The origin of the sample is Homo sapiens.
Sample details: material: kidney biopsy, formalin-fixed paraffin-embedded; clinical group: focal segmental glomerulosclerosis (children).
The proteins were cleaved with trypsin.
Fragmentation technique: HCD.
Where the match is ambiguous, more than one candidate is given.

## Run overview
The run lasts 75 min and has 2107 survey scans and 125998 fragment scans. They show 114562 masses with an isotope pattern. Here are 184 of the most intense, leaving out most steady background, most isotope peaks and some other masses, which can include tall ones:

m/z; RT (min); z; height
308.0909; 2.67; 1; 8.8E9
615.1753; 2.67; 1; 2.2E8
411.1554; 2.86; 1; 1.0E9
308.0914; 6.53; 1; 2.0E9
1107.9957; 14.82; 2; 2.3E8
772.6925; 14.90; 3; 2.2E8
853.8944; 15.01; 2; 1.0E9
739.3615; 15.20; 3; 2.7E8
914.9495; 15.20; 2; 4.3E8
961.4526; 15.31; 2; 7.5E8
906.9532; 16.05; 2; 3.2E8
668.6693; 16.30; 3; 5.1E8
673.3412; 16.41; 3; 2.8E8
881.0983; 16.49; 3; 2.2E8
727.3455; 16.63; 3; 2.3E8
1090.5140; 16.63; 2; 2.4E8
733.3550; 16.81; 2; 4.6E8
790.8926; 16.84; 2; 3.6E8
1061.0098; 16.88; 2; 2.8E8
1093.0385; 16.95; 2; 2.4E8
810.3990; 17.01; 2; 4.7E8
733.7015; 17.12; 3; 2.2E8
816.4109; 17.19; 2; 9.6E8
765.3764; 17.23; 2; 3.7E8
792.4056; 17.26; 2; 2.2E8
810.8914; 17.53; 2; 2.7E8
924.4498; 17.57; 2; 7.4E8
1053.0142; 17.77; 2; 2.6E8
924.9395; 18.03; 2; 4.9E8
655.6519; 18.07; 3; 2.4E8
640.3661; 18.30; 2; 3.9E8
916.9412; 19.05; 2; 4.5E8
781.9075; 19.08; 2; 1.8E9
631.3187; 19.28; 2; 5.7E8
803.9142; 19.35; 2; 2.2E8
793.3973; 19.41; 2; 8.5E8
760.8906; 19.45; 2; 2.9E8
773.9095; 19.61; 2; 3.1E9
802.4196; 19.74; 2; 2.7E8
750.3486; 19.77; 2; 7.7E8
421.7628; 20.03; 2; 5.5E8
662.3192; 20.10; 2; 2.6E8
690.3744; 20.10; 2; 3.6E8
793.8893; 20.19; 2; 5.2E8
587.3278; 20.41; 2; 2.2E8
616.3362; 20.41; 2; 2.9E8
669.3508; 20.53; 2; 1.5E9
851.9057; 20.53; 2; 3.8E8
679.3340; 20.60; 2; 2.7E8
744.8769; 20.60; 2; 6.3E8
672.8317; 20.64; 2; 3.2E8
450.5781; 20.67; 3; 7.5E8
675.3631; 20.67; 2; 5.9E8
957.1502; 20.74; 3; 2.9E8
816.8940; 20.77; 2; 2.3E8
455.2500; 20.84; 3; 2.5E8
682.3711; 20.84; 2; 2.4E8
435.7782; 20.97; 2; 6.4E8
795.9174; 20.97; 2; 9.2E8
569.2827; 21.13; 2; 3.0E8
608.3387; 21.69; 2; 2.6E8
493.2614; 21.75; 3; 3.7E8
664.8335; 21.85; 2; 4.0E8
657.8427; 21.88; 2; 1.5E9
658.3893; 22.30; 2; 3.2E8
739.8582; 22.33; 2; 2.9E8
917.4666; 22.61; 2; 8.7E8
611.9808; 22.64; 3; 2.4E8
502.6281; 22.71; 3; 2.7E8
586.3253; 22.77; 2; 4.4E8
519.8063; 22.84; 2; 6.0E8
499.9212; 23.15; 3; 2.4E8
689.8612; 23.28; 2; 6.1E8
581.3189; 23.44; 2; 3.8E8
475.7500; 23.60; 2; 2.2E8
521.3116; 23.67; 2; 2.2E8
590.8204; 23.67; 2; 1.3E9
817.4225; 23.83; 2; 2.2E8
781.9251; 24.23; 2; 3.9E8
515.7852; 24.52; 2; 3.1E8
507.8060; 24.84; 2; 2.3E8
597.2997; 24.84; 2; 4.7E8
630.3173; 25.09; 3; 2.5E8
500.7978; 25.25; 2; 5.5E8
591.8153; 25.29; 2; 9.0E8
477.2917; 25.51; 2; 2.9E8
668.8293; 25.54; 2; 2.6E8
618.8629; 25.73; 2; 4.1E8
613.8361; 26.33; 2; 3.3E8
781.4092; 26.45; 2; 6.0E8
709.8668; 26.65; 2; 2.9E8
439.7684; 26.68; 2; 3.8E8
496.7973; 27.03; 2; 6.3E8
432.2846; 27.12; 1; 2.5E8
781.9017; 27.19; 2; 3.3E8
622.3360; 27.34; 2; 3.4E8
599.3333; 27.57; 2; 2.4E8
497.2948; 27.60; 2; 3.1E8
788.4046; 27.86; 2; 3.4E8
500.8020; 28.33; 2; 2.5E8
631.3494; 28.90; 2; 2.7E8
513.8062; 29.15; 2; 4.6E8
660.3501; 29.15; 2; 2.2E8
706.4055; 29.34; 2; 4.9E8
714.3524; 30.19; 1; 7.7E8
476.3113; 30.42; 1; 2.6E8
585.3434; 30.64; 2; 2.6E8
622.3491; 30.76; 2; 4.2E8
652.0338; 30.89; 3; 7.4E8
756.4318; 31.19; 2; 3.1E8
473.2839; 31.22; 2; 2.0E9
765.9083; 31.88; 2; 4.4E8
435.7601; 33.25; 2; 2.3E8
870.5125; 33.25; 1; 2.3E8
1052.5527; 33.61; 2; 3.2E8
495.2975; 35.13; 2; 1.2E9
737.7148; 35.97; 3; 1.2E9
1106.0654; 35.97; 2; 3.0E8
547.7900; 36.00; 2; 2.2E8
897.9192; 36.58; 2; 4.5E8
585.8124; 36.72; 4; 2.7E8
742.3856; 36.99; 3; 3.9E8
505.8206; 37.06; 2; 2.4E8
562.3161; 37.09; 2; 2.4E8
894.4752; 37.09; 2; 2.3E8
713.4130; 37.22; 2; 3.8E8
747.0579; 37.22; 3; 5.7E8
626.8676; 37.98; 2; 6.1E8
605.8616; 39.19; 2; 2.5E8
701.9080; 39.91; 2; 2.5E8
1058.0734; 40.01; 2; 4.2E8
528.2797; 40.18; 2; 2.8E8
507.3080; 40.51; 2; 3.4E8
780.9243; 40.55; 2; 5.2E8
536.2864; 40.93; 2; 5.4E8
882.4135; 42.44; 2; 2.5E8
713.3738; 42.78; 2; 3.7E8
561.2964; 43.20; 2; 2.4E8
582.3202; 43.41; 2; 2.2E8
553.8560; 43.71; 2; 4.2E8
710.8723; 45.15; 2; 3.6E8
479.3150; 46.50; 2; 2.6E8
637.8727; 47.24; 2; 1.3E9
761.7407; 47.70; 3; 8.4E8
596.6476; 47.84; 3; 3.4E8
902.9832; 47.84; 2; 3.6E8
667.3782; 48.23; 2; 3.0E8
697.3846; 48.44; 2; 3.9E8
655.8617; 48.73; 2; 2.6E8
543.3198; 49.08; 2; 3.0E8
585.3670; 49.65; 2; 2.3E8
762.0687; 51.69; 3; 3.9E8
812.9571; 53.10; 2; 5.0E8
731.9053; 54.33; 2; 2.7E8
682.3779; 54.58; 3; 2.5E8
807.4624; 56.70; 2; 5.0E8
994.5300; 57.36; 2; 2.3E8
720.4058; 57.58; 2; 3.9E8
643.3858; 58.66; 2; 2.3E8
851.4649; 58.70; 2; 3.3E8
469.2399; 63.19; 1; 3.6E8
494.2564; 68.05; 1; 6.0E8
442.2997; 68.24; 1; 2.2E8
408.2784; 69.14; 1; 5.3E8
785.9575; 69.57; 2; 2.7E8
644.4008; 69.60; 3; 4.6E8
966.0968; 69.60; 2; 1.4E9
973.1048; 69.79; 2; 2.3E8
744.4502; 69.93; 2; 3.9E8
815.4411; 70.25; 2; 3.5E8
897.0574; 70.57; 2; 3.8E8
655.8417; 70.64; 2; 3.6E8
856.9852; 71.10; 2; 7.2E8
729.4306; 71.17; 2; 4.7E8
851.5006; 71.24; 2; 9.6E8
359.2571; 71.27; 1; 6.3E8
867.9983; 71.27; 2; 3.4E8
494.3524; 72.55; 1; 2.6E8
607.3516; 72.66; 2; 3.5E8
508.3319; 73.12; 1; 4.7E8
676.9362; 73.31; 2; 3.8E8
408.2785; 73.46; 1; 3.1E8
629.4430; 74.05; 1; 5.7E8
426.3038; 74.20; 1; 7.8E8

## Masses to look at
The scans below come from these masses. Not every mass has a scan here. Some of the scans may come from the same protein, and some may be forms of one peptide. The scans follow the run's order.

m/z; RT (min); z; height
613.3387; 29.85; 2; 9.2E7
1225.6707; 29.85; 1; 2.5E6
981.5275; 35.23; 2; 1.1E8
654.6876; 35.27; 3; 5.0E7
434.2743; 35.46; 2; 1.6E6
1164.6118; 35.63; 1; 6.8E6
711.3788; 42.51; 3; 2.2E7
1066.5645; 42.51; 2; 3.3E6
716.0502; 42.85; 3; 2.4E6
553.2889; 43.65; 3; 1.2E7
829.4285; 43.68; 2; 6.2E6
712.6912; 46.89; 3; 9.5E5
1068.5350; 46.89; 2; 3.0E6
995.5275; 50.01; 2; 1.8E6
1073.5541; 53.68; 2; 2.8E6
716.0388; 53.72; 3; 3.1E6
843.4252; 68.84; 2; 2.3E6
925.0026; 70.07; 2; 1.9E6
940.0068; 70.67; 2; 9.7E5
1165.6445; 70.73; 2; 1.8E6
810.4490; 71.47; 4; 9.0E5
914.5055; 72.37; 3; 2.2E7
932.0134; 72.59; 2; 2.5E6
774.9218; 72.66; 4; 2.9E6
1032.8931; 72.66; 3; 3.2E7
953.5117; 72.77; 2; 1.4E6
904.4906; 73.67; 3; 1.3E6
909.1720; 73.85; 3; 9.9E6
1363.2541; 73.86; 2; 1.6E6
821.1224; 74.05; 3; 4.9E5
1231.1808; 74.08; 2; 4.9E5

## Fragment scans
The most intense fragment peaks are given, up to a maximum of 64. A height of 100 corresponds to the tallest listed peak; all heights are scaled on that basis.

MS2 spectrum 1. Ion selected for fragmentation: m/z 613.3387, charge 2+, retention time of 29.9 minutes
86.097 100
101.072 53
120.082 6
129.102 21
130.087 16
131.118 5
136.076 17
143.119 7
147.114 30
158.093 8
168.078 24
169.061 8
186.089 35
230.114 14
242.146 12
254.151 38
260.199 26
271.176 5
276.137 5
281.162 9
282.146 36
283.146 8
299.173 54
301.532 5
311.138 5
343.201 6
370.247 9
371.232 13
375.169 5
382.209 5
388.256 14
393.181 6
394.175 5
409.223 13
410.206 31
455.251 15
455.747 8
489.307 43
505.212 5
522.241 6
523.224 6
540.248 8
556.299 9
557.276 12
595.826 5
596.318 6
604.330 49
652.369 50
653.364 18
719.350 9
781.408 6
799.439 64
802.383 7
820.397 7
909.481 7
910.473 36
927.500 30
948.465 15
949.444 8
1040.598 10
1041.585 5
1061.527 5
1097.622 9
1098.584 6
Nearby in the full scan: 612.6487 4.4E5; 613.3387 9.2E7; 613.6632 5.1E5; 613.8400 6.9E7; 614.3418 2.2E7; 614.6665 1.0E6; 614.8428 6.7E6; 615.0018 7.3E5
Annotated peaks: 86.097 immonium L/I, 101.072 a1, 120.082 immonium F, 129.102 y1-H2O, 130.087 y1-NH3, 136.076 immonium Y, 147.114 y1, 158.093 a2, 168.078 b2-H2O, 169.061 b2-NH3, 186.089 b2, 230.114 TQ internal, 260.199 y2, 271.176 a3, 276.137 QF internal, 281.162 b3-H2O, 282.146 b3-NH3, 299.173 b3, 343.201 TQL internal, 370.247 y3-H2O, 371.232 y3-NH3, 375.169 YTQ-H2O internal, 388.256 y3, 393.181 YTQ internal, 409.223 b4-H2O, 410.206 b4-NH3, 455.251 y7-H2O++, 489.307 y4, 540.248 QFYT internal, 557.276 b5-NH3, 604.330 precursor-H2O++, 652.369 y5, 719.350 b6-H2O, 799.439 y6, 820.397 b7-H2O, 909.481 y7-H2O, 910.473 y7-NH3, 927.500 y7, 948.465 b8-H2O, 949.444 b8-NH3
Candidates: {"QGIQFYTQLK": "99%"}
Protein: Methylmalonate-semialdehyde/malonate-semialdehyde dehydrogenase [acylating], mitochondrial (ALDH6A1, Q02252)

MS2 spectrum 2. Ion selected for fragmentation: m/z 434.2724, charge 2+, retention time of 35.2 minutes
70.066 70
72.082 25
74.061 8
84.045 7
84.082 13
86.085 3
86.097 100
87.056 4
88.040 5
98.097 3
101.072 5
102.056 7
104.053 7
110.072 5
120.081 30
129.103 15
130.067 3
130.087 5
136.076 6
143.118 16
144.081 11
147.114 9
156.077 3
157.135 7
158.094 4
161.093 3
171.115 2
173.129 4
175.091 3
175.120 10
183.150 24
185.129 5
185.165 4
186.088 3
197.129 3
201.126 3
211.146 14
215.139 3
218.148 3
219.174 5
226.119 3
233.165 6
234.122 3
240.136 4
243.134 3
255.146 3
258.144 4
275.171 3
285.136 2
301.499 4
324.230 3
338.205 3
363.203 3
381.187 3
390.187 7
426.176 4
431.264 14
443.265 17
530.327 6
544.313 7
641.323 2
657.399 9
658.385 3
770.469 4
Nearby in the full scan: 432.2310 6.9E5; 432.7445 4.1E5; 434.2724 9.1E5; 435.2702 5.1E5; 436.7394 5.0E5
Annotated peaks: 70.066 immonium P, 74.061 immonium T, 84.045 immonium Q-NH3, 84.082 immonium K-NH3, 86.097 immonium L/I, 101.072 immonium Q, 129.103 y1-H2O, 130.087 y1-NH3, 147.114 y1, 183.150 a2, 197.129 IT-H2O internal, 201.126 y2-NH3, 211.146 b2, 215.139 IT internal, 218.148 y2, 226.119 PQ internal, 324.230 b3, 443.265 y4, 544.313 y5, 657.399 y6
Candidates: {"PLITPQAK": "99%"}
Protein: Methylmalonate-semialdehyde/malonate-semialdehyde dehydrogenase [acylating], mitochondrial (ALDH6A1, Q02252)

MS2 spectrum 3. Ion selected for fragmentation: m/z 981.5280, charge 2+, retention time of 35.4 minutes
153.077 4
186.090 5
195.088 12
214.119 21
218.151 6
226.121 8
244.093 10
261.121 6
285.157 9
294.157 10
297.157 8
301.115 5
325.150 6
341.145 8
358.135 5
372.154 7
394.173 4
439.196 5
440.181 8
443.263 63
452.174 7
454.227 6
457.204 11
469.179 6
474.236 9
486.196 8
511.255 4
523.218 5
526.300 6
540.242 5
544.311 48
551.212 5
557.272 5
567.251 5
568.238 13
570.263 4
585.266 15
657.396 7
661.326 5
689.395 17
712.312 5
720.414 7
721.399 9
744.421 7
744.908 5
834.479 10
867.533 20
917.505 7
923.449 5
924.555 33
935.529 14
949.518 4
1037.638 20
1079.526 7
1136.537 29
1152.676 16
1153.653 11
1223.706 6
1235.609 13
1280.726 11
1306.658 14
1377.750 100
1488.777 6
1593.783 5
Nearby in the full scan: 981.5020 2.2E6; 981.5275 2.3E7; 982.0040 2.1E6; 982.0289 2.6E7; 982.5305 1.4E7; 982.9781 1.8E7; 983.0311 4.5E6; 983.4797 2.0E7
Relative to scan 2, the neutral mass is about 1094.51 Da heavier. The peaks in common include that scan's y2, y4, y5 and y6.
Annotated peaks: 186.090 NA internal, 214.119 b2, 218.151 y2, 226.121 QP internal, 244.093 DQ internal, 285.157 b3, 297.157 PQA internal, 301.115 GDQ internal, 325.150 b4-NH3, 341.145 DQP internal, 358.135 NAGD internal, 372.154 AGDQ internal, 439.196 b5-H2O, 440.181 b5-NH3, 443.263 y4, 457.204 b5, 511.255 PGADLG internal, 526.300 y5-H2O, 544.311 y5, 557.272 a6, 567.251 b6-H2O, 568.238 b6-NH3, 585.266 b6, 657.396 y6, 689.395 y14++, 744.421 y15-H2O++, 744.908 y15-NH3++, 867.533 y8, 924.555 y9, 1037.638 y10, 1152.676 y11, 1223.706 y12, 1280.726 y13
Candidates: {"VNAGDQPGADLGPLITPQAK": "99%"}
Protein: Methylmalonate-semialdehyde/malonate-semialdehyde dehydrogenase [acylating], mitochondrial (ALDH6A1, Q02252)

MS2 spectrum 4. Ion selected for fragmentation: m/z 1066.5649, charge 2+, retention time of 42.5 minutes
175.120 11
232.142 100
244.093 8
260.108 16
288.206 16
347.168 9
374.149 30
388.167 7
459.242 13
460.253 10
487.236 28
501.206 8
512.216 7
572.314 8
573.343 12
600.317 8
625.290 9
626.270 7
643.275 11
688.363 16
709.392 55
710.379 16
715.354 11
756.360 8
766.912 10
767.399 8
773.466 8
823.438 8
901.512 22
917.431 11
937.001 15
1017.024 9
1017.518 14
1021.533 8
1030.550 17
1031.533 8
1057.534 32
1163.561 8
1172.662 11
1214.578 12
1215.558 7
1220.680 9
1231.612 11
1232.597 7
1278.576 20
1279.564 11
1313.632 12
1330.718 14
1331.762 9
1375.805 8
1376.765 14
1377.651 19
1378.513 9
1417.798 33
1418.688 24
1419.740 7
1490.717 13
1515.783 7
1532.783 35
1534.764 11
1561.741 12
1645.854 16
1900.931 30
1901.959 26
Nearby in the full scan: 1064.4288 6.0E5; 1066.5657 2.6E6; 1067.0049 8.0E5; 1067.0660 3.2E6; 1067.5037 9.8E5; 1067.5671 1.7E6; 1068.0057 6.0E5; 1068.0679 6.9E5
Annotated peaks: 175.120 y1, 232.142 y2, 260.108 b2, 347.168 y3, 374.149 b3, 388.167 C[Carbamidomethyl]NL internal, 459.242 a4, 460.253 y4, 487.236 b4, 573.343 y5, 600.317 b5, 709.392 y14++, 715.354 b6, 766.912 y15++, 773.466 y7, 823.438 y16++, 901.512 y9, 937.001 y18++, 1017.024 y19++, 1017.518 y19++ M+1, 1030.550 y10, 1057.534 precursor-H2O++, 1172.662 y11, 1214.578 b11-NH3, 1231.612 b11, 1330.718 y13, 1515.783 y15-NH3, 1532.783 y15, 1645.854 y16, 1900.931 b18
Candidates: {"VC[Carbamidomethyl]NLIDSGTK[Methyl]EGASILLDGR": "90%"}
Protein: Methylmalonate-semialdehyde/malonate-semialdehyde dehydrogenase [acylating], mitochondrial (ALDH6A1, Q02252)

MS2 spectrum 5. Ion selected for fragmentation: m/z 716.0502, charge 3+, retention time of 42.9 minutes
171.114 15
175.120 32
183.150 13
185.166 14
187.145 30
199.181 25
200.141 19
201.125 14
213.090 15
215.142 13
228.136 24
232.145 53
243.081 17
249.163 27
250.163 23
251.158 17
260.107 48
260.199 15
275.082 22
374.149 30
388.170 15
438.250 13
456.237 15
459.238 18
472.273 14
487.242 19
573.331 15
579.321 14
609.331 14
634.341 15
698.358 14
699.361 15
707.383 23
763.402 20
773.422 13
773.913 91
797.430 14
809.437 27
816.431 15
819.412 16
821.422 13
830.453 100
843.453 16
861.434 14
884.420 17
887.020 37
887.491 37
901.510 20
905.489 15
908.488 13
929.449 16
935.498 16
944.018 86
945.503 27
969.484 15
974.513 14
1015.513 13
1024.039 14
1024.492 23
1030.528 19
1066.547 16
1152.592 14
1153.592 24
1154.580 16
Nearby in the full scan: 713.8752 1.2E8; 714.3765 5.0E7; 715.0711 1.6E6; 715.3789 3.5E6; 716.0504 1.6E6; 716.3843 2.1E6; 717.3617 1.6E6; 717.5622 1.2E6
Annotated peaks: 175.120 y1, 232.145 y2, 260.107 b2, 374.149 b3, 388.170 C[Carbamidomethyl]NL internal, 459.238 a4, 487.242 b4, 573.331 y5, 707.383 y14-H2O++, 773.913 y15++, 830.453 y16++, 901.510 y9, 935.498 y18-NH3++, 944.018 y18++, 1015.513 y19-NH3++, 1024.039 y19++
Candidates: {"VC[Carbamidomethyl]NLIDSGTK[Methyl]E[Methyl]GASILLDGR": "20%", "VC[Carbamidomethyl]NLID[Methyl]SGTK[Methyl]EGASILLDGR": "15%", "VC[Carbamidomethyl]NLID[Methyl]SGTKE[Methyl]GASILLDGR": "5%"}
Protein: Methylmalonate-semialdehyde/malonate-semialdehyde dehydrogenase [acylating], mitochondrial (ALDH6A1, Q02252), if the peptide is right

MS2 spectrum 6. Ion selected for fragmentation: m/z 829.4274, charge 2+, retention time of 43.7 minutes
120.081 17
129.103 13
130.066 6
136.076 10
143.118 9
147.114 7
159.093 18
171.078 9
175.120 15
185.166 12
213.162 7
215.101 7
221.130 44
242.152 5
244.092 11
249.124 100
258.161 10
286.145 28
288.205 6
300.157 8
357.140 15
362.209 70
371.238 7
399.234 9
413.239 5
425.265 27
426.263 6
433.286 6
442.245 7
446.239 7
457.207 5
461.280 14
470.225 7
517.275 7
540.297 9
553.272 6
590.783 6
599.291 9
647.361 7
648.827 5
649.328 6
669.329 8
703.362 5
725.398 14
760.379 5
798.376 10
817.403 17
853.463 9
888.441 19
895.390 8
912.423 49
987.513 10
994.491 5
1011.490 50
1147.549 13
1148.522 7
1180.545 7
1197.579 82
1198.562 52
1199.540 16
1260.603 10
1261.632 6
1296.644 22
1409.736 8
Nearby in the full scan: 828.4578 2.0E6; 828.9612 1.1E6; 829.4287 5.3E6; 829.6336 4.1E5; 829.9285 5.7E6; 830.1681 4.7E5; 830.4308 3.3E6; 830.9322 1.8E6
Annotated peaks: 120.081 immonium F, 159.093 immonium W, 175.120 y1, 185.166 LV-CO internal, 213.162 LV internal, 221.130 a2, 249.124 b2, 288.205 y2, 362.209 b3, 425.265 y3, 433.286 a4, 461.280 b4, 540.297 y4, 590.783 y9-NH3++, 599.291 y9++, 647.361 b5, 648.827 y10++, 649.328 y10++ M+1, 669.329 y5, 798.376 y6, 895.390 y7-NH3, 912.423 y7, 1011.490 y8, 1180.545 y9-NH3, 1197.579 y9, 1296.644 y10, 1409.736 y11
Candidates: {"TFLVWVNEEDHLR": "99%"}
Protein: Creatine kinase B-type (CKB, P12277)
Likely co-fragmented peptide: VDAILC[Carbamidomethyl]VAGGWAGGNAK (2+), giving 147.114 y1, 446.239 y5, 517.275 y6, 703.362 y7, 760.379 y8, 817.403 y9, 888.441 y10, 987.513 y11

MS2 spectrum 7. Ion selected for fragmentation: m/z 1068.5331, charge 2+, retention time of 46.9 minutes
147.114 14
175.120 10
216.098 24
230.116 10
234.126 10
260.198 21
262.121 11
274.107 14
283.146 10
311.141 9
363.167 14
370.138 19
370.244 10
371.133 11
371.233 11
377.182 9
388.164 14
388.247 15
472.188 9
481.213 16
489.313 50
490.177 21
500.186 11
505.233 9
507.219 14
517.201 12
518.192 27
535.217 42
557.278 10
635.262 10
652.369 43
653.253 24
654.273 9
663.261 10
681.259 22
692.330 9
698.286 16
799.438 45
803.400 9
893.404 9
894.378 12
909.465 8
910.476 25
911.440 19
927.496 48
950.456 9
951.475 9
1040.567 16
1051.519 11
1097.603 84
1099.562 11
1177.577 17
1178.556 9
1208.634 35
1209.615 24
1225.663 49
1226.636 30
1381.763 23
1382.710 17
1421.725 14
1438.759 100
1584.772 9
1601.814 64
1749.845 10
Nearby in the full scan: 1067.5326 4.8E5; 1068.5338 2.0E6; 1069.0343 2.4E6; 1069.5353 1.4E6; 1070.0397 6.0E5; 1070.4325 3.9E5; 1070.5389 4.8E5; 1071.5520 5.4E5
Relative to scan 1, the neutral mass is about 910.39 Da heavier. Shared peaks include that scan's y1, y2, y5, y6 and y7.
Annotated peaks: 147.114 y1, 216.098 TN internal, 230.116 TQ internal, 234.126 NF-CO internal, 260.198 y2, 262.121 NF internal, 274.107 b3, 283.146 FY-CO internal, 311.141 FY internal, 363.167 TNF internal, 370.138 b4-H2O, 370.244 y3-H2O, 371.233 y3-NH3, 377.182 YGK[Formyl] internal, 507.219 a5, 517.201 b5-H2O, 518.192 b5-NH3, 535.217 b5, 652.369 y5, 681.259 b6-NH3, 698.286 b6, 799.438 y6, 910.476 y7-NH3, 927.496 y7, 1097.603 y9, 1208.634 y10-NH3, 1225.663 y10, 1381.763 y11, 1438.759 y12
Candidates: {"GDTNFYGK[Formyl]QGIQFYTQLK": "90%"}
Protein: Methylmalonate-semialdehyde/malonate-semialdehyde dehydrogenase [acylating], mitochondrial (ALDH6A1, Q02252)

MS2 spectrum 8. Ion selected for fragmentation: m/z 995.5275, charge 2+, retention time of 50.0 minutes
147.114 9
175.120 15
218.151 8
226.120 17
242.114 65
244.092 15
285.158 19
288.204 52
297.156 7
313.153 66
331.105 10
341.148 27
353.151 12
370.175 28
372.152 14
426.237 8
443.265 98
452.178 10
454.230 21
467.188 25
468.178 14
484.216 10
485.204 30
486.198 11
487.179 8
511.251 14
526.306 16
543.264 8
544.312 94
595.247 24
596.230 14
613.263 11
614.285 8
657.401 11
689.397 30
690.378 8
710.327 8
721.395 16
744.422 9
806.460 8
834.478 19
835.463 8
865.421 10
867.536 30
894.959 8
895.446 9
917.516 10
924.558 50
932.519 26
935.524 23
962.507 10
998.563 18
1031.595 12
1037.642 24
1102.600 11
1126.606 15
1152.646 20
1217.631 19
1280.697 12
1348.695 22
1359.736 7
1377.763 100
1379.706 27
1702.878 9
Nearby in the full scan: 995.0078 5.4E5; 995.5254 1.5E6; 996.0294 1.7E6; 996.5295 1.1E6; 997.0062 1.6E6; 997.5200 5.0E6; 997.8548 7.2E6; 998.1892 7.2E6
Against scan 3, the neutral mass is about 28.00 Da heavier. Recurring here: that scan's y2, y4, y5, y6, y8, y9, y10 and y14++. Moved by the same mass: that scan's b2 to 242.114, b3 to 313.153, b5 to 485.204, b6 to 613.263.
Annotated peaks: 147.114 y1, 218.151 y2, 226.120 QP internal, 242.114 b2, 244.092 DQ internal, 285.158 a3, 297.156 PQA internal, 313.153 b3, 341.148 DQP internal, 353.151 b4-NH3, 370.175 b4, 372.152 AGDQ internal, 426.237 y4-NH3, 443.265 y4, 454.230 PGADL internal, 467.188 b5-H2O, 468.178 b5-NH3, 485.204 b5, 511.251 PGADLG internal, 526.306 y5-H2O, 544.312 y5, 595.247 b6-H2O, 596.230 b6-NH3, 613.263 b6, 657.401 y6, 689.397 y14++, 744.422 y15-H2O++, 867.536 y8, 924.558 y9, 1037.642 y10
Candidates: {"[Formyl]-VNAGDQPGADLGPLITPQAK": "80%"}
Protein: Methylmalonate-semialdehyde/malonate-semialdehyde dehydrogenase [acylating], mitochondrial (ALDH6A1, Q02252), if the peptide is right

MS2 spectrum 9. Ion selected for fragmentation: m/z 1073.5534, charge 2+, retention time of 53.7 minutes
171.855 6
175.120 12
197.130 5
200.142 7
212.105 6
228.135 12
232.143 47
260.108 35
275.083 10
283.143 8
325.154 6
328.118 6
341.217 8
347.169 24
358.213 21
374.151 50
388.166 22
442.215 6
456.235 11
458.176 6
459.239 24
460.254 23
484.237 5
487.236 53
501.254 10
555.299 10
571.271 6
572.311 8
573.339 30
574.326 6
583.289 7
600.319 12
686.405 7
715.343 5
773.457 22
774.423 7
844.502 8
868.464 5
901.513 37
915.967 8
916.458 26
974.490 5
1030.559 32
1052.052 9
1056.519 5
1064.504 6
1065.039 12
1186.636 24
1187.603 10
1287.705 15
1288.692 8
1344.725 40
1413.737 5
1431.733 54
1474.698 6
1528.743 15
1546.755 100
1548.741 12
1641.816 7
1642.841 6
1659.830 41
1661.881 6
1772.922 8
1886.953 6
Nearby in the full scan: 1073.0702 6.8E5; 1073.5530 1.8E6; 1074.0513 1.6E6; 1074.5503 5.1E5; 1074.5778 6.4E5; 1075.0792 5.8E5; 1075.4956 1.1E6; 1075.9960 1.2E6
Against scan 4, this peptide measures about 13.98 Da heavier. Recurring here: that scan's y1, y2, y3, y4, y5, y7, y9 and y10. Moved by the same mass: that scan's y11 to 1186.636, y13 to 1344.725, y15 to 1546.755, y16 to 1659.830.
Annotated peaks: 175.120 y1, 200.142 NL-CO internal, 228.135 NL internal, 232.143 y2, 260.108 b2, 275.083 C[Carbamidomethyl]N internal, 347.169 y3, 374.151 b3, 388.166 C[Carbamidomethyl]NL internal, 459.239 a4, 460.254 y4, 487.236 b4, 501.254 C[Carbamidomethyl]NLI internal, 573.339 y5, 583.289 b5-NH3, 600.319 b5, 715.343 b6, 773.457 y7, 844.502 y8, 901.513 y9, 1030.559 y10, 1065.039 precursor-NH3++, 1186.636 y11, 1287.705 y12, 1344.725 y13, 1413.737 y14-H2O, 1431.733 y14, 1528.743 y15-H2O, 1546.755 y15, 1641.816 y16-H2O, 1642.841 y16-NH3, 1659.830 y16, 1772.922 y17, 1886.953 y18
Candidates: {"VC[Carbamidomethyl]NLIDSGTK[Formyl]EGASILLDGR": "90%"}
Protein: Methylmalonate-semialdehyde/malonate-semialdehyde dehydrogenase [acylating], mitochondrial (ALDH6A1, Q02252)

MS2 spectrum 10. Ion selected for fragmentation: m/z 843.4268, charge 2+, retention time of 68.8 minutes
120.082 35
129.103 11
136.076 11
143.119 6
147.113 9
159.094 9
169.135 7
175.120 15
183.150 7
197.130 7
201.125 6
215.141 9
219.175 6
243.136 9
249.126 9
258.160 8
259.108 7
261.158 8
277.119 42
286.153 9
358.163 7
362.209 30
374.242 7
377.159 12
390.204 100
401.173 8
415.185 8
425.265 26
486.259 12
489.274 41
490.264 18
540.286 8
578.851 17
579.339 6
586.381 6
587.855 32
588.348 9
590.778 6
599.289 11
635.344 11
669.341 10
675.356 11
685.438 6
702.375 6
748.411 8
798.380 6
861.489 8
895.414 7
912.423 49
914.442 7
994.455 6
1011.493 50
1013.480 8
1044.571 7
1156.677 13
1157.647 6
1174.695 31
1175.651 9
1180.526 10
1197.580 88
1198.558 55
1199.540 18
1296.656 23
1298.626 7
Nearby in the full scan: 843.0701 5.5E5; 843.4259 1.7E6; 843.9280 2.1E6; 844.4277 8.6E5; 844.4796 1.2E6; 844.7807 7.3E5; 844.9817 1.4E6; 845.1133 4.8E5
Against scan 6, the neutral mass is about 28.00 Da heavier. The peaks in common include that scan's y1, y3, y5, y6, y7, y8, y9 and y9++. Shifted by that mass: scan 6's b2 to 277.119, b3 to 390.204, b4 to 489.274, b5 to 675.356.
Annotated peaks: 120.082 immonium F, 159.094 immonium W, 175.120 y1, 249.126 a2, 259.108 b2-H2O, 277.119 b2, 362.209 a3, 390.204 b3, 425.265 y3, 489.274 b4, 590.778 y9-NH3++, 599.289 y9++, 669.341 y5, 675.356 b5, 798.380 y6, 912.423 y7, 1011.493 y8, 1197.580 y9
Candidates: {"[Formyl]-TFLVWVNEEDHLR": "90%"}
Protein: Creatine kinase B-type (CKB, P12277)

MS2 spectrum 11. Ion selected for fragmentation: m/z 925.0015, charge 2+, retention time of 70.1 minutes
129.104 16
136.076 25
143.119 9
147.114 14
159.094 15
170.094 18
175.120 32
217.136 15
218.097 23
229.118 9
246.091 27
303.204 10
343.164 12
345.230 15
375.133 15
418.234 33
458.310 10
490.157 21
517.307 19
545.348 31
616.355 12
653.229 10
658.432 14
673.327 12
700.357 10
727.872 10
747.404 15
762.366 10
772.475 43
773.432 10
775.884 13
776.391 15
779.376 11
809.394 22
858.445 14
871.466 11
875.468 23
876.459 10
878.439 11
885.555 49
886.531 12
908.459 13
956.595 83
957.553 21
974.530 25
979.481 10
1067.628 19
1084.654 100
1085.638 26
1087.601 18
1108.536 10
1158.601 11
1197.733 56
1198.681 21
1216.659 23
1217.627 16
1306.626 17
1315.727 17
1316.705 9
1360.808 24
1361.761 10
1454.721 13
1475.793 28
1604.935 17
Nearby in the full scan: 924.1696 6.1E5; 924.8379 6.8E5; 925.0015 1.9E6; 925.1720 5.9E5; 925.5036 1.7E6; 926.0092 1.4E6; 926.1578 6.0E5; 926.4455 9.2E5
Annotated peaks: 129.104 y1-H2O, 143.119 a2, 147.114 y1, 303.204 y3, 418.234 y4, 517.307 y5, 616.355 y6, 747.404 y7, 762.366 b7, 858.445 y8-NH3, 875.468 b8, 974.530 b9, 1087.601 y10, 1216.659 y11, 1315.727 y12
Candidates: {"LGFSEVELVQMVVDGVK": "99%"}
Protein: Creatine kinase B-type (CKB, P12277)

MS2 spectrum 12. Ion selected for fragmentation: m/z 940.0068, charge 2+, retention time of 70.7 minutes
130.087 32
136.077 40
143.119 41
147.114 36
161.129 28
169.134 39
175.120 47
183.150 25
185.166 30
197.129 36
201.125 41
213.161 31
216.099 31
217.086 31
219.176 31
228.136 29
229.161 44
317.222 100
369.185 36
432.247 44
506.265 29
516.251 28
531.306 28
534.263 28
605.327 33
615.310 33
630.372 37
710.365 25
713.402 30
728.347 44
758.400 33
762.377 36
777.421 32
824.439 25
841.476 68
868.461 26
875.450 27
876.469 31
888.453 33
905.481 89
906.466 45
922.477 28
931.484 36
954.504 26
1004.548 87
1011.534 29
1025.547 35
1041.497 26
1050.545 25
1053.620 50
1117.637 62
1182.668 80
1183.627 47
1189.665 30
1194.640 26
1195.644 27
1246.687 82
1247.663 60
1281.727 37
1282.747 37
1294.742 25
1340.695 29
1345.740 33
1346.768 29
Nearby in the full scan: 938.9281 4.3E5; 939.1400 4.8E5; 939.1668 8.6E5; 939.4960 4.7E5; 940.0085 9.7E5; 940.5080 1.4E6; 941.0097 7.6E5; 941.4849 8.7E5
Annotated peaks: none
Candidates: unidentified

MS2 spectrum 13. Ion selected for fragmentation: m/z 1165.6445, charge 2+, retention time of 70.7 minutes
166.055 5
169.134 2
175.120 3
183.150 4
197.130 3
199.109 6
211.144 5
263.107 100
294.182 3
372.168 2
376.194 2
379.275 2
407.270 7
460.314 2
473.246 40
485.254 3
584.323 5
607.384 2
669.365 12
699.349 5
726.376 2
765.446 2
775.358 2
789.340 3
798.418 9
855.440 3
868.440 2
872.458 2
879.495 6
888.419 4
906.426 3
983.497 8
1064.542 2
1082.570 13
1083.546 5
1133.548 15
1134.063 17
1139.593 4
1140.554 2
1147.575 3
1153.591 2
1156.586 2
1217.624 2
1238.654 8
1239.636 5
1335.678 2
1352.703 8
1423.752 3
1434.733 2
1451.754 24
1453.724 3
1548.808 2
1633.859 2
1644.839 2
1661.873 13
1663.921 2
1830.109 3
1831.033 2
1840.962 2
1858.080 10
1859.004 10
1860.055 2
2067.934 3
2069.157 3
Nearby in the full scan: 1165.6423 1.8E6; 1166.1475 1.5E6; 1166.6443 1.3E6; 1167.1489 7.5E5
Annotated peaks: 166.055 y1, 169.134 VP-CO internal, 183.150 PI-CO internal, 197.130 VP internal, 199.109 y2-CH4SO, 211.144 PI internal, 263.107 y2, 294.182 PVP internal, 372.168 b3, 376.194 y3, 407.270 VPIP internal, 473.246 y4, 485.254 b4, 584.323 b5, 669.365 y6, 699.349 b6, 726.376 b14++, 798.418 b7, 855.440 b8, 879.495 y8, 983.497 b9, 1064.542 b10-H2O, 1082.570 b10, 1139.593 b11, 1238.654 b12, 1335.678 b13-NH3, 1352.703 b13, 1434.733 b14-NH3, 1451.754 b14, 1548.808 b15
Candidates: {"YAHLVDVGQVGVNVPIPVPLPM[Oxidation]": "70%", "YAHLVDVGQVGVNVPIPVPLP[Oxidation]M": "30%"}
Protein: Methylmalonate-semialdehyde/malonate-semialdehyde dehydrogenase [acylating], mitochondrial (ALDH6A1, Q02252)

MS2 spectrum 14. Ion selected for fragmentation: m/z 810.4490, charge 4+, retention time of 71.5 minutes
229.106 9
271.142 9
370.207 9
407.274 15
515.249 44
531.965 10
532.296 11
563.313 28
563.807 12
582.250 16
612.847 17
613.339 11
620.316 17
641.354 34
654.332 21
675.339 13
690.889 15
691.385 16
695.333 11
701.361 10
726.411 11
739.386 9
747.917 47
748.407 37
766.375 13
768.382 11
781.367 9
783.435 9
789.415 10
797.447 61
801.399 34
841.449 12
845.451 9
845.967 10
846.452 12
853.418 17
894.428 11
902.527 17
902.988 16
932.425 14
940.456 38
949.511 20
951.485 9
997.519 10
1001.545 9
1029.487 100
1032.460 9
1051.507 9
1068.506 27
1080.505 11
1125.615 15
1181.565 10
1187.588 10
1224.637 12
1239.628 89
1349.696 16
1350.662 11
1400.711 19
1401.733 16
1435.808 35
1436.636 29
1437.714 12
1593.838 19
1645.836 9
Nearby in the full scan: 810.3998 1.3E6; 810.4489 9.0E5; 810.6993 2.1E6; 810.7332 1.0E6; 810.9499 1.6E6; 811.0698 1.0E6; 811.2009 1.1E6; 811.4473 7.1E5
Annotated peaks: 271.142 GVN internal, 515.249 y9++, 531.965 b15+++, 532.296 b15+++ M+1, 563.313 b10++, 612.847 b11++, 620.316 y11++, 641.354 b12++, 654.332 y6, 690.889 b13++, 691.385 b13++ M+1, 739.386 b14-NH3++, 747.917 b14++, 797.447 b15++, 801.399 y7, 841.449 b7, 845.967 b16++, 902.527 b17++, 932.425 y8, 1029.487 y9, 1125.615 b10, 1239.628 y11
Candidates: {"K[Methyl]YAHLVDVGQVGVNVPIPVPLPMFSFTGSR": "20%", "KYAHLVD[Methyl]VGQVGVNVPIPVPLPMFSFTGSR": "15%"}
Protein: Methylmalonate-semialdehyde/malonate-semialdehyde dehydrogenase [acylating], mitochondrial (ALDH6A1, Q02252), if the peptide is right

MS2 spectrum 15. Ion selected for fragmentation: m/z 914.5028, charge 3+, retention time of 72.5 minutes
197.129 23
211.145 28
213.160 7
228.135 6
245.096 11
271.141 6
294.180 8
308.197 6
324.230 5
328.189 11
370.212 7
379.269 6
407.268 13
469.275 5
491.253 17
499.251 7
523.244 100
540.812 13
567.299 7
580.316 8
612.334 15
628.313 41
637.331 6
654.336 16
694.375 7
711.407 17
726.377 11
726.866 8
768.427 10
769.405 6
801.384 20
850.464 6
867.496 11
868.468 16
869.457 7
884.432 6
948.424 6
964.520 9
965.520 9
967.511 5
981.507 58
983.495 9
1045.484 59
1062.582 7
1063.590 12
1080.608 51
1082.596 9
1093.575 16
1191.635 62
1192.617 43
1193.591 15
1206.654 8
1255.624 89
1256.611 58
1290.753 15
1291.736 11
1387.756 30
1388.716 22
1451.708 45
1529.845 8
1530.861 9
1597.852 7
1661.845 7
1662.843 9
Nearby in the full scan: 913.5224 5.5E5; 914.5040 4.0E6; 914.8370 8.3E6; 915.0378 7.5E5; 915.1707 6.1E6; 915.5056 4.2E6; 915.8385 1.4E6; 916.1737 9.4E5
Annotated peaks: 197.129 VP internal, 211.145 PI internal, 213.160 b2, 228.135 QV internal, 245.096 PM[Oxidation] internal, 271.141 GVN internal, 294.180 PVP internal, 308.197 PIP internal, 328.189 b3, 370.212 VGVN internal, 407.268 VPIP internal, 523.244 y9++, 567.299 y5, 612.334 b6, 628.313 y11++, 694.375 b7-NH3, 711.407 b7, 726.377 y13++, 768.427 b8, 801.384 y7, 850.464 b9-NH3, 867.496 b9, 884.432 y8-CH4SO, 948.424 y8, 964.520 b10-NH3, 965.520 b10-NH3 M+1, 1045.484 y9, 1062.582 b11-H2O, 1063.590 b11-NH3, 1080.608 b11, 1255.624 y11, 1290.753 b13, 1451.708 y13, 1661.845 y15, 1662.843 y15 M+1
Candidates: {"LVDVGQVGVNVPIPVPLPM[Oxidation]FSFTGSR": "95%"}
Protein: Methylmalonate-semialdehyde/malonate-semialdehyde dehydrogenase [acylating], mitochondrial (ALDH6A1, Q02252)

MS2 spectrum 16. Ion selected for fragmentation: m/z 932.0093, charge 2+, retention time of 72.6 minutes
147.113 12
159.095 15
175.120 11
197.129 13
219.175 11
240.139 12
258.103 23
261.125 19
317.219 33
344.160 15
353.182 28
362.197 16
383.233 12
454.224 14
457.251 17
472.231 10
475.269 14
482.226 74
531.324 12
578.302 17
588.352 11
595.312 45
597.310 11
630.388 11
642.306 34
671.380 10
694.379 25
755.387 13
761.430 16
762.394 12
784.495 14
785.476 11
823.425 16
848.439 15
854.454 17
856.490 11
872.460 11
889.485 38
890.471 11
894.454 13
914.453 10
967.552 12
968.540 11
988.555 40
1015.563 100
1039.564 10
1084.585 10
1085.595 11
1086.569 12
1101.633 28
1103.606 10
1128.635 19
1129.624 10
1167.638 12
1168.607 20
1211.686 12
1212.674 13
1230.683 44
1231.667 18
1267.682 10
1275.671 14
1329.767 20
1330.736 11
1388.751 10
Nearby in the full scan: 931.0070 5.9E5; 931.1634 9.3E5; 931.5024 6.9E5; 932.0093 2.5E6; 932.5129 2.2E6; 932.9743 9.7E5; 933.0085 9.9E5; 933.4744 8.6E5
Annotated peaks: none
Candidates: unknown

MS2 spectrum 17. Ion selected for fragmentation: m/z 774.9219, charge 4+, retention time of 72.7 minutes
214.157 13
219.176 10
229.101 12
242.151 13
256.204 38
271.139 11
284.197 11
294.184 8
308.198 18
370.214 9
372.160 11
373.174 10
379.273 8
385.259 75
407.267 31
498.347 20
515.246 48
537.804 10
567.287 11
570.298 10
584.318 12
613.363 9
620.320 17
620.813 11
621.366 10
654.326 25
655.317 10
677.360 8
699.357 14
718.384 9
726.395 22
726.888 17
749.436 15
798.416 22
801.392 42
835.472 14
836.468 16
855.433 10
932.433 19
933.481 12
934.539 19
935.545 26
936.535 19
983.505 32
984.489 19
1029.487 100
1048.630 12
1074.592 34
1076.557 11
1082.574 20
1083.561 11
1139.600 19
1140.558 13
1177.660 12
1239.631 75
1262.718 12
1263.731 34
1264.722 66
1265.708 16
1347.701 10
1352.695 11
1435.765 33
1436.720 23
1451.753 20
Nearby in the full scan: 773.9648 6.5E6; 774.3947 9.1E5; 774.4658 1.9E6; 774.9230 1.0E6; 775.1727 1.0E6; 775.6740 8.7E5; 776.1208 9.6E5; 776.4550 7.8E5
Annotated peaks: 229.101 PM internal, 271.139 GVN internal, 294.184 PVP internal, 308.198 PIP internal, 372.160 b3, 407.267 VPIP internal, 515.246 y9++, 567.287 y5, 570.298 b11++, 584.318 b5, 620.320 y11++, 654.326 y6, 699.357 b6, 718.384 y13++, 726.395 b14++, 798.416 b7, 801.392 y7, 855.433 b8, 932.433 y8, 983.505 b9, 1029.487 y9, 1074.592 b21-NH3++, 1082.574 b10, 1139.600 b11, 1239.631 y11, 1352.695 b13, 1435.765 y13, 1451.753 b14
Candidates: {"YAHLVDVGQVGVNVPIPVPLPMFSFTGSR": "99%"}
Protein: Methylmalonate-semialdehyde/malonate-semialdehyde dehydrogenase [acylating], mitochondrial (ALDH6A1, Q02252)

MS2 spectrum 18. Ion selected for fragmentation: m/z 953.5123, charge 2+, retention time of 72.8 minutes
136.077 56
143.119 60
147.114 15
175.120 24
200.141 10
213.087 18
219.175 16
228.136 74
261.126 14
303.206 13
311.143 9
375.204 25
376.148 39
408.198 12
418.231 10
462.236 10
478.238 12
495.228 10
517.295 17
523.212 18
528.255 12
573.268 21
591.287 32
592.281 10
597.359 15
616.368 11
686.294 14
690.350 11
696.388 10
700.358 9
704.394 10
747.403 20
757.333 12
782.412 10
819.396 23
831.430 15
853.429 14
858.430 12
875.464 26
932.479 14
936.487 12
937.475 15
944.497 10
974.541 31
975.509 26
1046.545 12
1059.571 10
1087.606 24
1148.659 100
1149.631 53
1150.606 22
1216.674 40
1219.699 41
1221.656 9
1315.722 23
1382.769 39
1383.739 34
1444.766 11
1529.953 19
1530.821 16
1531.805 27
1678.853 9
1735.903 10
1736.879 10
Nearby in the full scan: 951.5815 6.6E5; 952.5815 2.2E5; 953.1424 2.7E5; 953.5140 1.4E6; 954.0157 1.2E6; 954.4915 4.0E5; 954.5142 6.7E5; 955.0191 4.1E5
Against scan 11, the neutral mass is about 57.02 Da heavier. Shared peaks include scan 11's y3, y4, y5, y6, y7, y10, y11 and y12. Moved by the same mass: that scan's b7 to 819.396, b8 to 932.479.
Annotated peaks: 143.119 a1, 147.114 y1, 200.141 a2, 228.136 b2, 303.206 y3, 375.204 b3, 418.231 y4, 462.236 b4, 517.295 y5, 573.268 b5-H2O, 591.287 b5, 616.368 y6, 690.350 b6, 747.403 y7, 819.396 b7, 831.430 y15-NH3++, 858.430 y8-NH3, 875.464 y8, 932.479 b8, 944.497 precursor-H2O++, 974.541 y9, 1087.606 y10, 1216.674 y11, 1315.722 y12, 1444.766 y13, 1531.805 y14, 1678.853 y15, 1735.903 y16
Candidates: {"[Carbamidomethyl]-LGFSEVELVQMVVDGVK": "85%"}
Protein: Creatine kinase B-type (CKB, P12277)

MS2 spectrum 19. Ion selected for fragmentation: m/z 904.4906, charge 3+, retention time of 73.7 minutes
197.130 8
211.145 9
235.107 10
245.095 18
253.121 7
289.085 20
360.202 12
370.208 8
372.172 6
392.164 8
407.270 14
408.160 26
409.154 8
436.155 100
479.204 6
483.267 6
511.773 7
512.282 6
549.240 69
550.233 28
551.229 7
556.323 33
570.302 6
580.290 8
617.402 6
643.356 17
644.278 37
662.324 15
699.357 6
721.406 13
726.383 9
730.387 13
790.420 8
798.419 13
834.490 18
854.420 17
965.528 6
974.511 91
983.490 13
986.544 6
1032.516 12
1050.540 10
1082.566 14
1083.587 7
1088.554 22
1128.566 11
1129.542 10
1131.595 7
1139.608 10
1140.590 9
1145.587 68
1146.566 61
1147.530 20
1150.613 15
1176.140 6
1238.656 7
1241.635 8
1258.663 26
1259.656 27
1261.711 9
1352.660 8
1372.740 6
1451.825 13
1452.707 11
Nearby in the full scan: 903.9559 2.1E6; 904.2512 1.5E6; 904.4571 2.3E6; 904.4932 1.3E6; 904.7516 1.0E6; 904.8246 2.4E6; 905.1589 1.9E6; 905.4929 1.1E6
Against scan 17, this peptide measures about 385.21 Da lighter. Recurring here: scan 17's b6, b7, b9, b10, b11, b11++ and b14++. Shifted by that mass: scan 17's y9 to 644.278 (y5 here), y11 to 854.420 (y7 here), y13 to 1050.540 (y9 here).
Annotated peaks: 235.107 b2, 253.121 y2, 370.208 VGVN internal, 372.172 b3, 392.164 PM[Oxidation]F internal, 407.270 VPIP internal, 570.302 b11++, 617.402 PIPVPL internal, 644.278 y5, 699.357 b6, 726.383 b14++, 790.420 y7-CH4SO, 798.419 b7, 854.420 y7, 983.490 b9, 986.544 y9-CH4SO, 1032.516 y9-H2O, 1050.540 y9, 1082.566 b10, 1139.608 b11, 1145.587 y10-H2O, 1238.656 b12
Candidates: {"YAHLVDVGQVGVNVPIPVPLPM[Oxidation]FSF": "70%", "YAHLVDVGQVGVNVPIPVPLP[Oxidation]MFSF": "25%"}
Protein: Methylmalonate-semialdehyde/malonate-semialdehyde dehydrogenase [acylating], mitochondrial (ALDH6A1, Q02252)

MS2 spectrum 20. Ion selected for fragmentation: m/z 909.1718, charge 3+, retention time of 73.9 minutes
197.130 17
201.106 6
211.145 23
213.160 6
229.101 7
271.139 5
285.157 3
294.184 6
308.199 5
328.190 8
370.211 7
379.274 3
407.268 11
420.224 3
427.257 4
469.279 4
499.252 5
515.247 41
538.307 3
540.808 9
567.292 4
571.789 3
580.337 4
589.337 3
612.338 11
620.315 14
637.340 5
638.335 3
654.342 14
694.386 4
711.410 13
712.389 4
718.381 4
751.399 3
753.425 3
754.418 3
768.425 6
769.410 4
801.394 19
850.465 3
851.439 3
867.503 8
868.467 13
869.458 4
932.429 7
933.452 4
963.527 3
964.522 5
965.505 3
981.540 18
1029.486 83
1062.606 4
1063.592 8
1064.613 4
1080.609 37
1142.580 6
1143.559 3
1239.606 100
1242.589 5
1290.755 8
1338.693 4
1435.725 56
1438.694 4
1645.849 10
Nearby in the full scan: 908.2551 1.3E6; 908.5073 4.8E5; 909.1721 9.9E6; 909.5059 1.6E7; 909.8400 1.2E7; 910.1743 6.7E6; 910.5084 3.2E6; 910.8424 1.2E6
Against scan 15, this peptide measures about 15.99 Da lighter. The peaks in common include that scan's b6, b7, b8, b9, b11, b13, y5 and y7. Shifted by that mass, divided by the ion's charge: scan 15's y8 to 932.429, y9 to 1029.486, y9++ to 515.247, y11 to 1239.606, y11++ to 620.315.
Annotated peaks: 197.130 VP internal, 201.106 PM-CO internal, 211.145 PI internal, 213.160 b2, 229.101 PM internal, 271.139 GVN internal, 285.157 VGQ internal, 294.184 PVP internal, 308.199 PIP internal, 328.190 b3, 370.211 VGVN internal, 407.268 VPIP internal, 420.224 y4, 427.257 b4, 515.247 y9++, 567.292 y5, 571.789 y10++, 612.338 b6, 620.315 y11++, 694.386 b7-NH3, 711.410 b7, 718.381 y13++, 751.399 b8-NH3, 768.425 b8, 801.394 y7, 850.465 b9-NH3, 867.503 b9, 932.429 y8, 963.527 b10-H2O, 964.522 b10-NH3, 981.540 b10, 1029.486 y9, 1062.606 b11-H2O, 1063.592 b11-NH3, 1080.609 b11, 1142.580 y10, 1239.606 y11, 1290.755 b13, 1338.693 y12, 1435.725 y13
Candidates: {"LVDVGQVGVNVPIPVPLPMFSFTGSR": "99%"}
Protein: Methylmalonate-semialdehyde/malonate-semialdehyde dehydrogenase [acylating], mitochondrial (ALDH6A1, Q02252)

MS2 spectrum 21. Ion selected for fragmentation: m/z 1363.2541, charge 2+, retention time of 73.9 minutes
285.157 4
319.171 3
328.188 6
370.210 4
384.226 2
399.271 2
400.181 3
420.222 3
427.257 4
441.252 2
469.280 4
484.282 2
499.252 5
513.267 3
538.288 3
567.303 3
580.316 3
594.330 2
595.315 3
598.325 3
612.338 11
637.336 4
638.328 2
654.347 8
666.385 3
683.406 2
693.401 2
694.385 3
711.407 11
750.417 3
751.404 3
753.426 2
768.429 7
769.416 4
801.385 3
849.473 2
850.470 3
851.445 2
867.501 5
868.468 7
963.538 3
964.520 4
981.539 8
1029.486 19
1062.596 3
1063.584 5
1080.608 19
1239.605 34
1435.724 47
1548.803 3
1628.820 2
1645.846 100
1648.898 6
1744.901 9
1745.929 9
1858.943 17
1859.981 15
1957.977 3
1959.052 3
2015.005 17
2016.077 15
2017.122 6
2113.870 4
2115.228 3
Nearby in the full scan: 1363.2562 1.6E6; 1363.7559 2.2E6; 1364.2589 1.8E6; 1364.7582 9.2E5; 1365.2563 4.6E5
The same neutral mass as scan 20, at another charge and at about the same time. Shared peaks include scan 20's b9, b10, b11, y4, y7, y9, y11 and y13.
Annotated peaks: 285.157 VGQ internal, 319.171 y3, 328.188 b3, 370.210 VGVN internal, 384.226 VGQV internal, 400.181 DVGQ internal, 420.222 y4, 427.257 b4, 484.282 b5, 594.330 b6-H2O, 595.315 b6-NH3, 612.338 b6, 683.406 a7, 693.401 b7-H2O, 694.385 b7-NH3, 711.407 b7, 750.417 b8-H2O, 751.404 b8-NH3, 768.429 b8, 801.385 y7, 849.473 b9-H2O, 850.470 b9-NH3, 867.501 b9, 963.538 b10-H2O, 964.520 b10-NH3, 981.539 b10, 1029.486 y9, 1062.596 b11-H2O, 1063.584 b11-NH3, 1080.608 b11, 1239.605 y11, 1435.724 y13
Candidates: {"LVDVGQVGVNVPIPVPLPMFSFTGSR": "99%"}
Protein: Methylmalonate-semialdehyde/malonate-semialdehyde dehydrogenase [acylating], mitochondrial (ALDH6A1, Q02252)

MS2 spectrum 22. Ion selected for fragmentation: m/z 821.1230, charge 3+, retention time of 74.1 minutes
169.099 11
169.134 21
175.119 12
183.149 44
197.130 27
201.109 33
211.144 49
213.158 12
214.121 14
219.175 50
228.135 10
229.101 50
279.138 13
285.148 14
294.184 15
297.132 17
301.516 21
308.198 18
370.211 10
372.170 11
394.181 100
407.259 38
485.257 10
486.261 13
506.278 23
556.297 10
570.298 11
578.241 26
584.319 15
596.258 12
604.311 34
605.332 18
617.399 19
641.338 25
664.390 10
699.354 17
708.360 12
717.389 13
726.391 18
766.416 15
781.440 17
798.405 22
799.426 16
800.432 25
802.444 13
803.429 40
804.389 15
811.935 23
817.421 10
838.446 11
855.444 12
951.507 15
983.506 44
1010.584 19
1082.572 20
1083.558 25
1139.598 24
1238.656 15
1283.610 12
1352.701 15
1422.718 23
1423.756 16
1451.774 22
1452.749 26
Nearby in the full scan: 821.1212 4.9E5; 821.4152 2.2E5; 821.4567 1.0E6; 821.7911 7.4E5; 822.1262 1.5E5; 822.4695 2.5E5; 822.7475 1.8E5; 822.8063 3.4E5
Compared with scan 17, the neutral mass is about 635.31 Da lighter. The peaks in common include that scan's b8, b9, b10, b11, b11++, b13, b14 and b14++. Shifted by that mass: that scan's y9 to 394.181 (y3 here), y11 to 604.311 (y5 here).
Annotated peaks: 294.184 PVP internal, 297.132 y2, 308.198 PIP internal, 370.211 VGVN internal, 372.170 b3, 394.181 y3, 485.257 b4, 570.298 b11++, 584.319 b5, 604.311 y5, 699.354 b6, 717.389 b14-H2O++, 726.391 b14++, 766.416 b15-NH3++, 798.405 b7, 800.432 y7, 855.444 b8, 983.506 b9, 1010.584 y9, 1082.572 b10, 1139.598 b11, 1238.656 b12, 1352.701 b13, 1451.774 b14
Candidates: {"YAHLVDVGQVGVNVPIPVPLPMF": "99%"}
Protein: Methylmalonate-semialdehyde/malonate-semialdehyde dehydrogenase [acylating], mitochondrial (ALDH6A1, Q02252)

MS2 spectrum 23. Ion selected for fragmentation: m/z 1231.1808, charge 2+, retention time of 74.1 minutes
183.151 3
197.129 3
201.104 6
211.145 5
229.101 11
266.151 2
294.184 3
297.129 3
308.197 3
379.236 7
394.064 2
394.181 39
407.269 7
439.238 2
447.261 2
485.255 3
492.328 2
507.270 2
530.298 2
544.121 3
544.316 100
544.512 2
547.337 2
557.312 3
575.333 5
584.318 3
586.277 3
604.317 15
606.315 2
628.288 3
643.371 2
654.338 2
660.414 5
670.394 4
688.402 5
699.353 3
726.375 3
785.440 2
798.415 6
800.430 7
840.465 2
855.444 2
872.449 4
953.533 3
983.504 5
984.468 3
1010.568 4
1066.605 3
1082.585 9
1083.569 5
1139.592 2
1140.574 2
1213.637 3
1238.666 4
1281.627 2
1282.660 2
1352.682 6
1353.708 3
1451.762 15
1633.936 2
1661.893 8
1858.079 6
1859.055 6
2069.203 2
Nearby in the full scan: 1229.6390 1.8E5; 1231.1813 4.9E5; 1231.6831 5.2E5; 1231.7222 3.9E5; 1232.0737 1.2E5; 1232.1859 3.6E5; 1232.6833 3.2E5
Same neutral mass as scan 22, in a different charge state and at about the same time. Recurring here: that scan's b13, b14, b14++, y2, y3, y5, y7 and y9.
Annotated peaks: 294.184 PVP internal, 297.129 y2, 308.197 PIP internal, 394.181 y3, 407.269 VPIP internal, 439.238 PLPM internal, 485.255 b4, 507.270 y4, 584.318 b5, 604.317 y5, 699.353 b6, 726.375 b14++, 798.415 b7, 800.430 y7, 855.444 b8, 983.504 b9, 1010.568 y9, 1139.592 b11, 1238.666 b12, 1352.682 b13, 1451.762 b14, 1661.893 b16
Candidates: {"YAHLVDVGQVGVNVPIPVPLPMF": "99%"}
Protein: Methylmalonate-semialdehyde/malonate-semialdehyde dehydrogenase [acylating], mitochondrial (ALDH6A1, Q02252)

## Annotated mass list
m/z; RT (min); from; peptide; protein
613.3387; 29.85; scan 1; QGIQFYTQLK; ALDH6A1
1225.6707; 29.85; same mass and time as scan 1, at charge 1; QGIQFYTQLK; ALDH6A1
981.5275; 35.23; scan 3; VNAGDQPGADLGPLITPQAK; ALDH6A1
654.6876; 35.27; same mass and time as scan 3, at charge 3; VNAGDQPGADLGPLITPQAK; ALDH6A1
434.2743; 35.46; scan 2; PLITPQAK; ALDH6A1
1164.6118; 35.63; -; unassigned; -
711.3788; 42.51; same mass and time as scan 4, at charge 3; VC[Carbamidomethyl]NLIDSGTK[Methyl]EGASILLDGR; ALDH6A1
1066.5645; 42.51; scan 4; VC[Carbamidomethyl]NLIDSGTK[Methyl]EGASILLDGR; ALDH6A1
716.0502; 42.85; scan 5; VC[Carbamidomethyl]NLIDSGTK[Methyl]E[Methyl]GASILLDGR (only a guess); ALDH6A1, if the peptide is right
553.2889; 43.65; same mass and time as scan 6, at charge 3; TFLVWVNEEDHLR; CKB
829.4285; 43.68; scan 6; TFLVWVNEEDHLR; CKB
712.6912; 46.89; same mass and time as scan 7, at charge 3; GDTNFYGK[Formyl]QGIQFYTQLK; ALDH6A1
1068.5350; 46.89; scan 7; GDTNFYGK[Formyl]QGIQFYTQLK; ALDH6A1
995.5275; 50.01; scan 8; [Formyl]-VNAGDQPGADLGPLITPQAK (uncertain); ALDH6A1, if the peptide is right
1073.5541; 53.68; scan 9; VC[Carbamidomethyl]NLIDSGTK[Formyl]EGASILLDGR; ALDH6A1
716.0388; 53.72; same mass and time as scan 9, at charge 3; VC[Carbamidomethyl]NLIDSGTK[Formyl]EGASILLDGR; ALDH6A1
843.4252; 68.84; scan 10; [Formyl]-TFLVWVNEEDHLR; CKB
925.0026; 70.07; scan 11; LGFSEVELVQMVVDGVK; CKB
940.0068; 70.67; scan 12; unassigned; -
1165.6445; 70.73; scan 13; YAHLVDVGQVGVNVPIPVPLPM[Oxidation] (site uncertain); ALDH6A1
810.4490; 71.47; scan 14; K[Methyl]YAHLVDVGQVGVNVPIPVPLPMFSFTGSR (only a guess); ALDH6A1, if the peptide is right
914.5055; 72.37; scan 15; LVDVGQVGVNVPIPVPLPM[Oxidation]FSFTGSR; ALDH6A1
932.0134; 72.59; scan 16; unassigned; -
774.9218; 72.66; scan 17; YAHLVDVGQVGVNVPIPVPLPMFSFTGSR; ALDH6A1
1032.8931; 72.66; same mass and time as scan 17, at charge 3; YAHLVDVGQVGVNVPIPVPLPMFSFTGSR; ALDH6A1
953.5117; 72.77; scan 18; [Carbamidomethyl]-LGFSEVELVQMVVDGVK; CKB
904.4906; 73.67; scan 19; YAHLVDVGQVGVNVPIPVPLPM[Oxidation]FSF (site uncertain); ALDH6A1
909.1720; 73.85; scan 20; LVDVGQVGVNVPIPVPLPMFSFTGSR; ALDH6A1
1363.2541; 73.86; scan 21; LVDVGQVGVNVPIPVPLPMFSFTGSR; ALDH6A1
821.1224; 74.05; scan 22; YAHLVDVGQVGVNVPIPVPLPMF; ALDH6A1
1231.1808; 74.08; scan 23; YAHLVDVGQVGVNVPIPVPLPMF; ALDH6A1

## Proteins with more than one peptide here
- Scans 1, 2, 3, 4, 7, 9, 13, 15, 17, 19, 20, 21, 22 and 23: 10 peptides of Methylmalonate-semialdehyde/malonate-semialdehyde dehydrogenase [acylating], mitochondrial (ALDH6A1, Q02252). These scans cover residues 345-364, 367-386, 460-488 and 493-510 of its 535 residues. Scans 5, 8 and 14 may belong here too.
- Scans 6, 10, 11 and 18: 2 peptides of Creatine kinase B-type (CKB, P12277). These scans cover residues 224-236 and 342-358 of its 381 residues.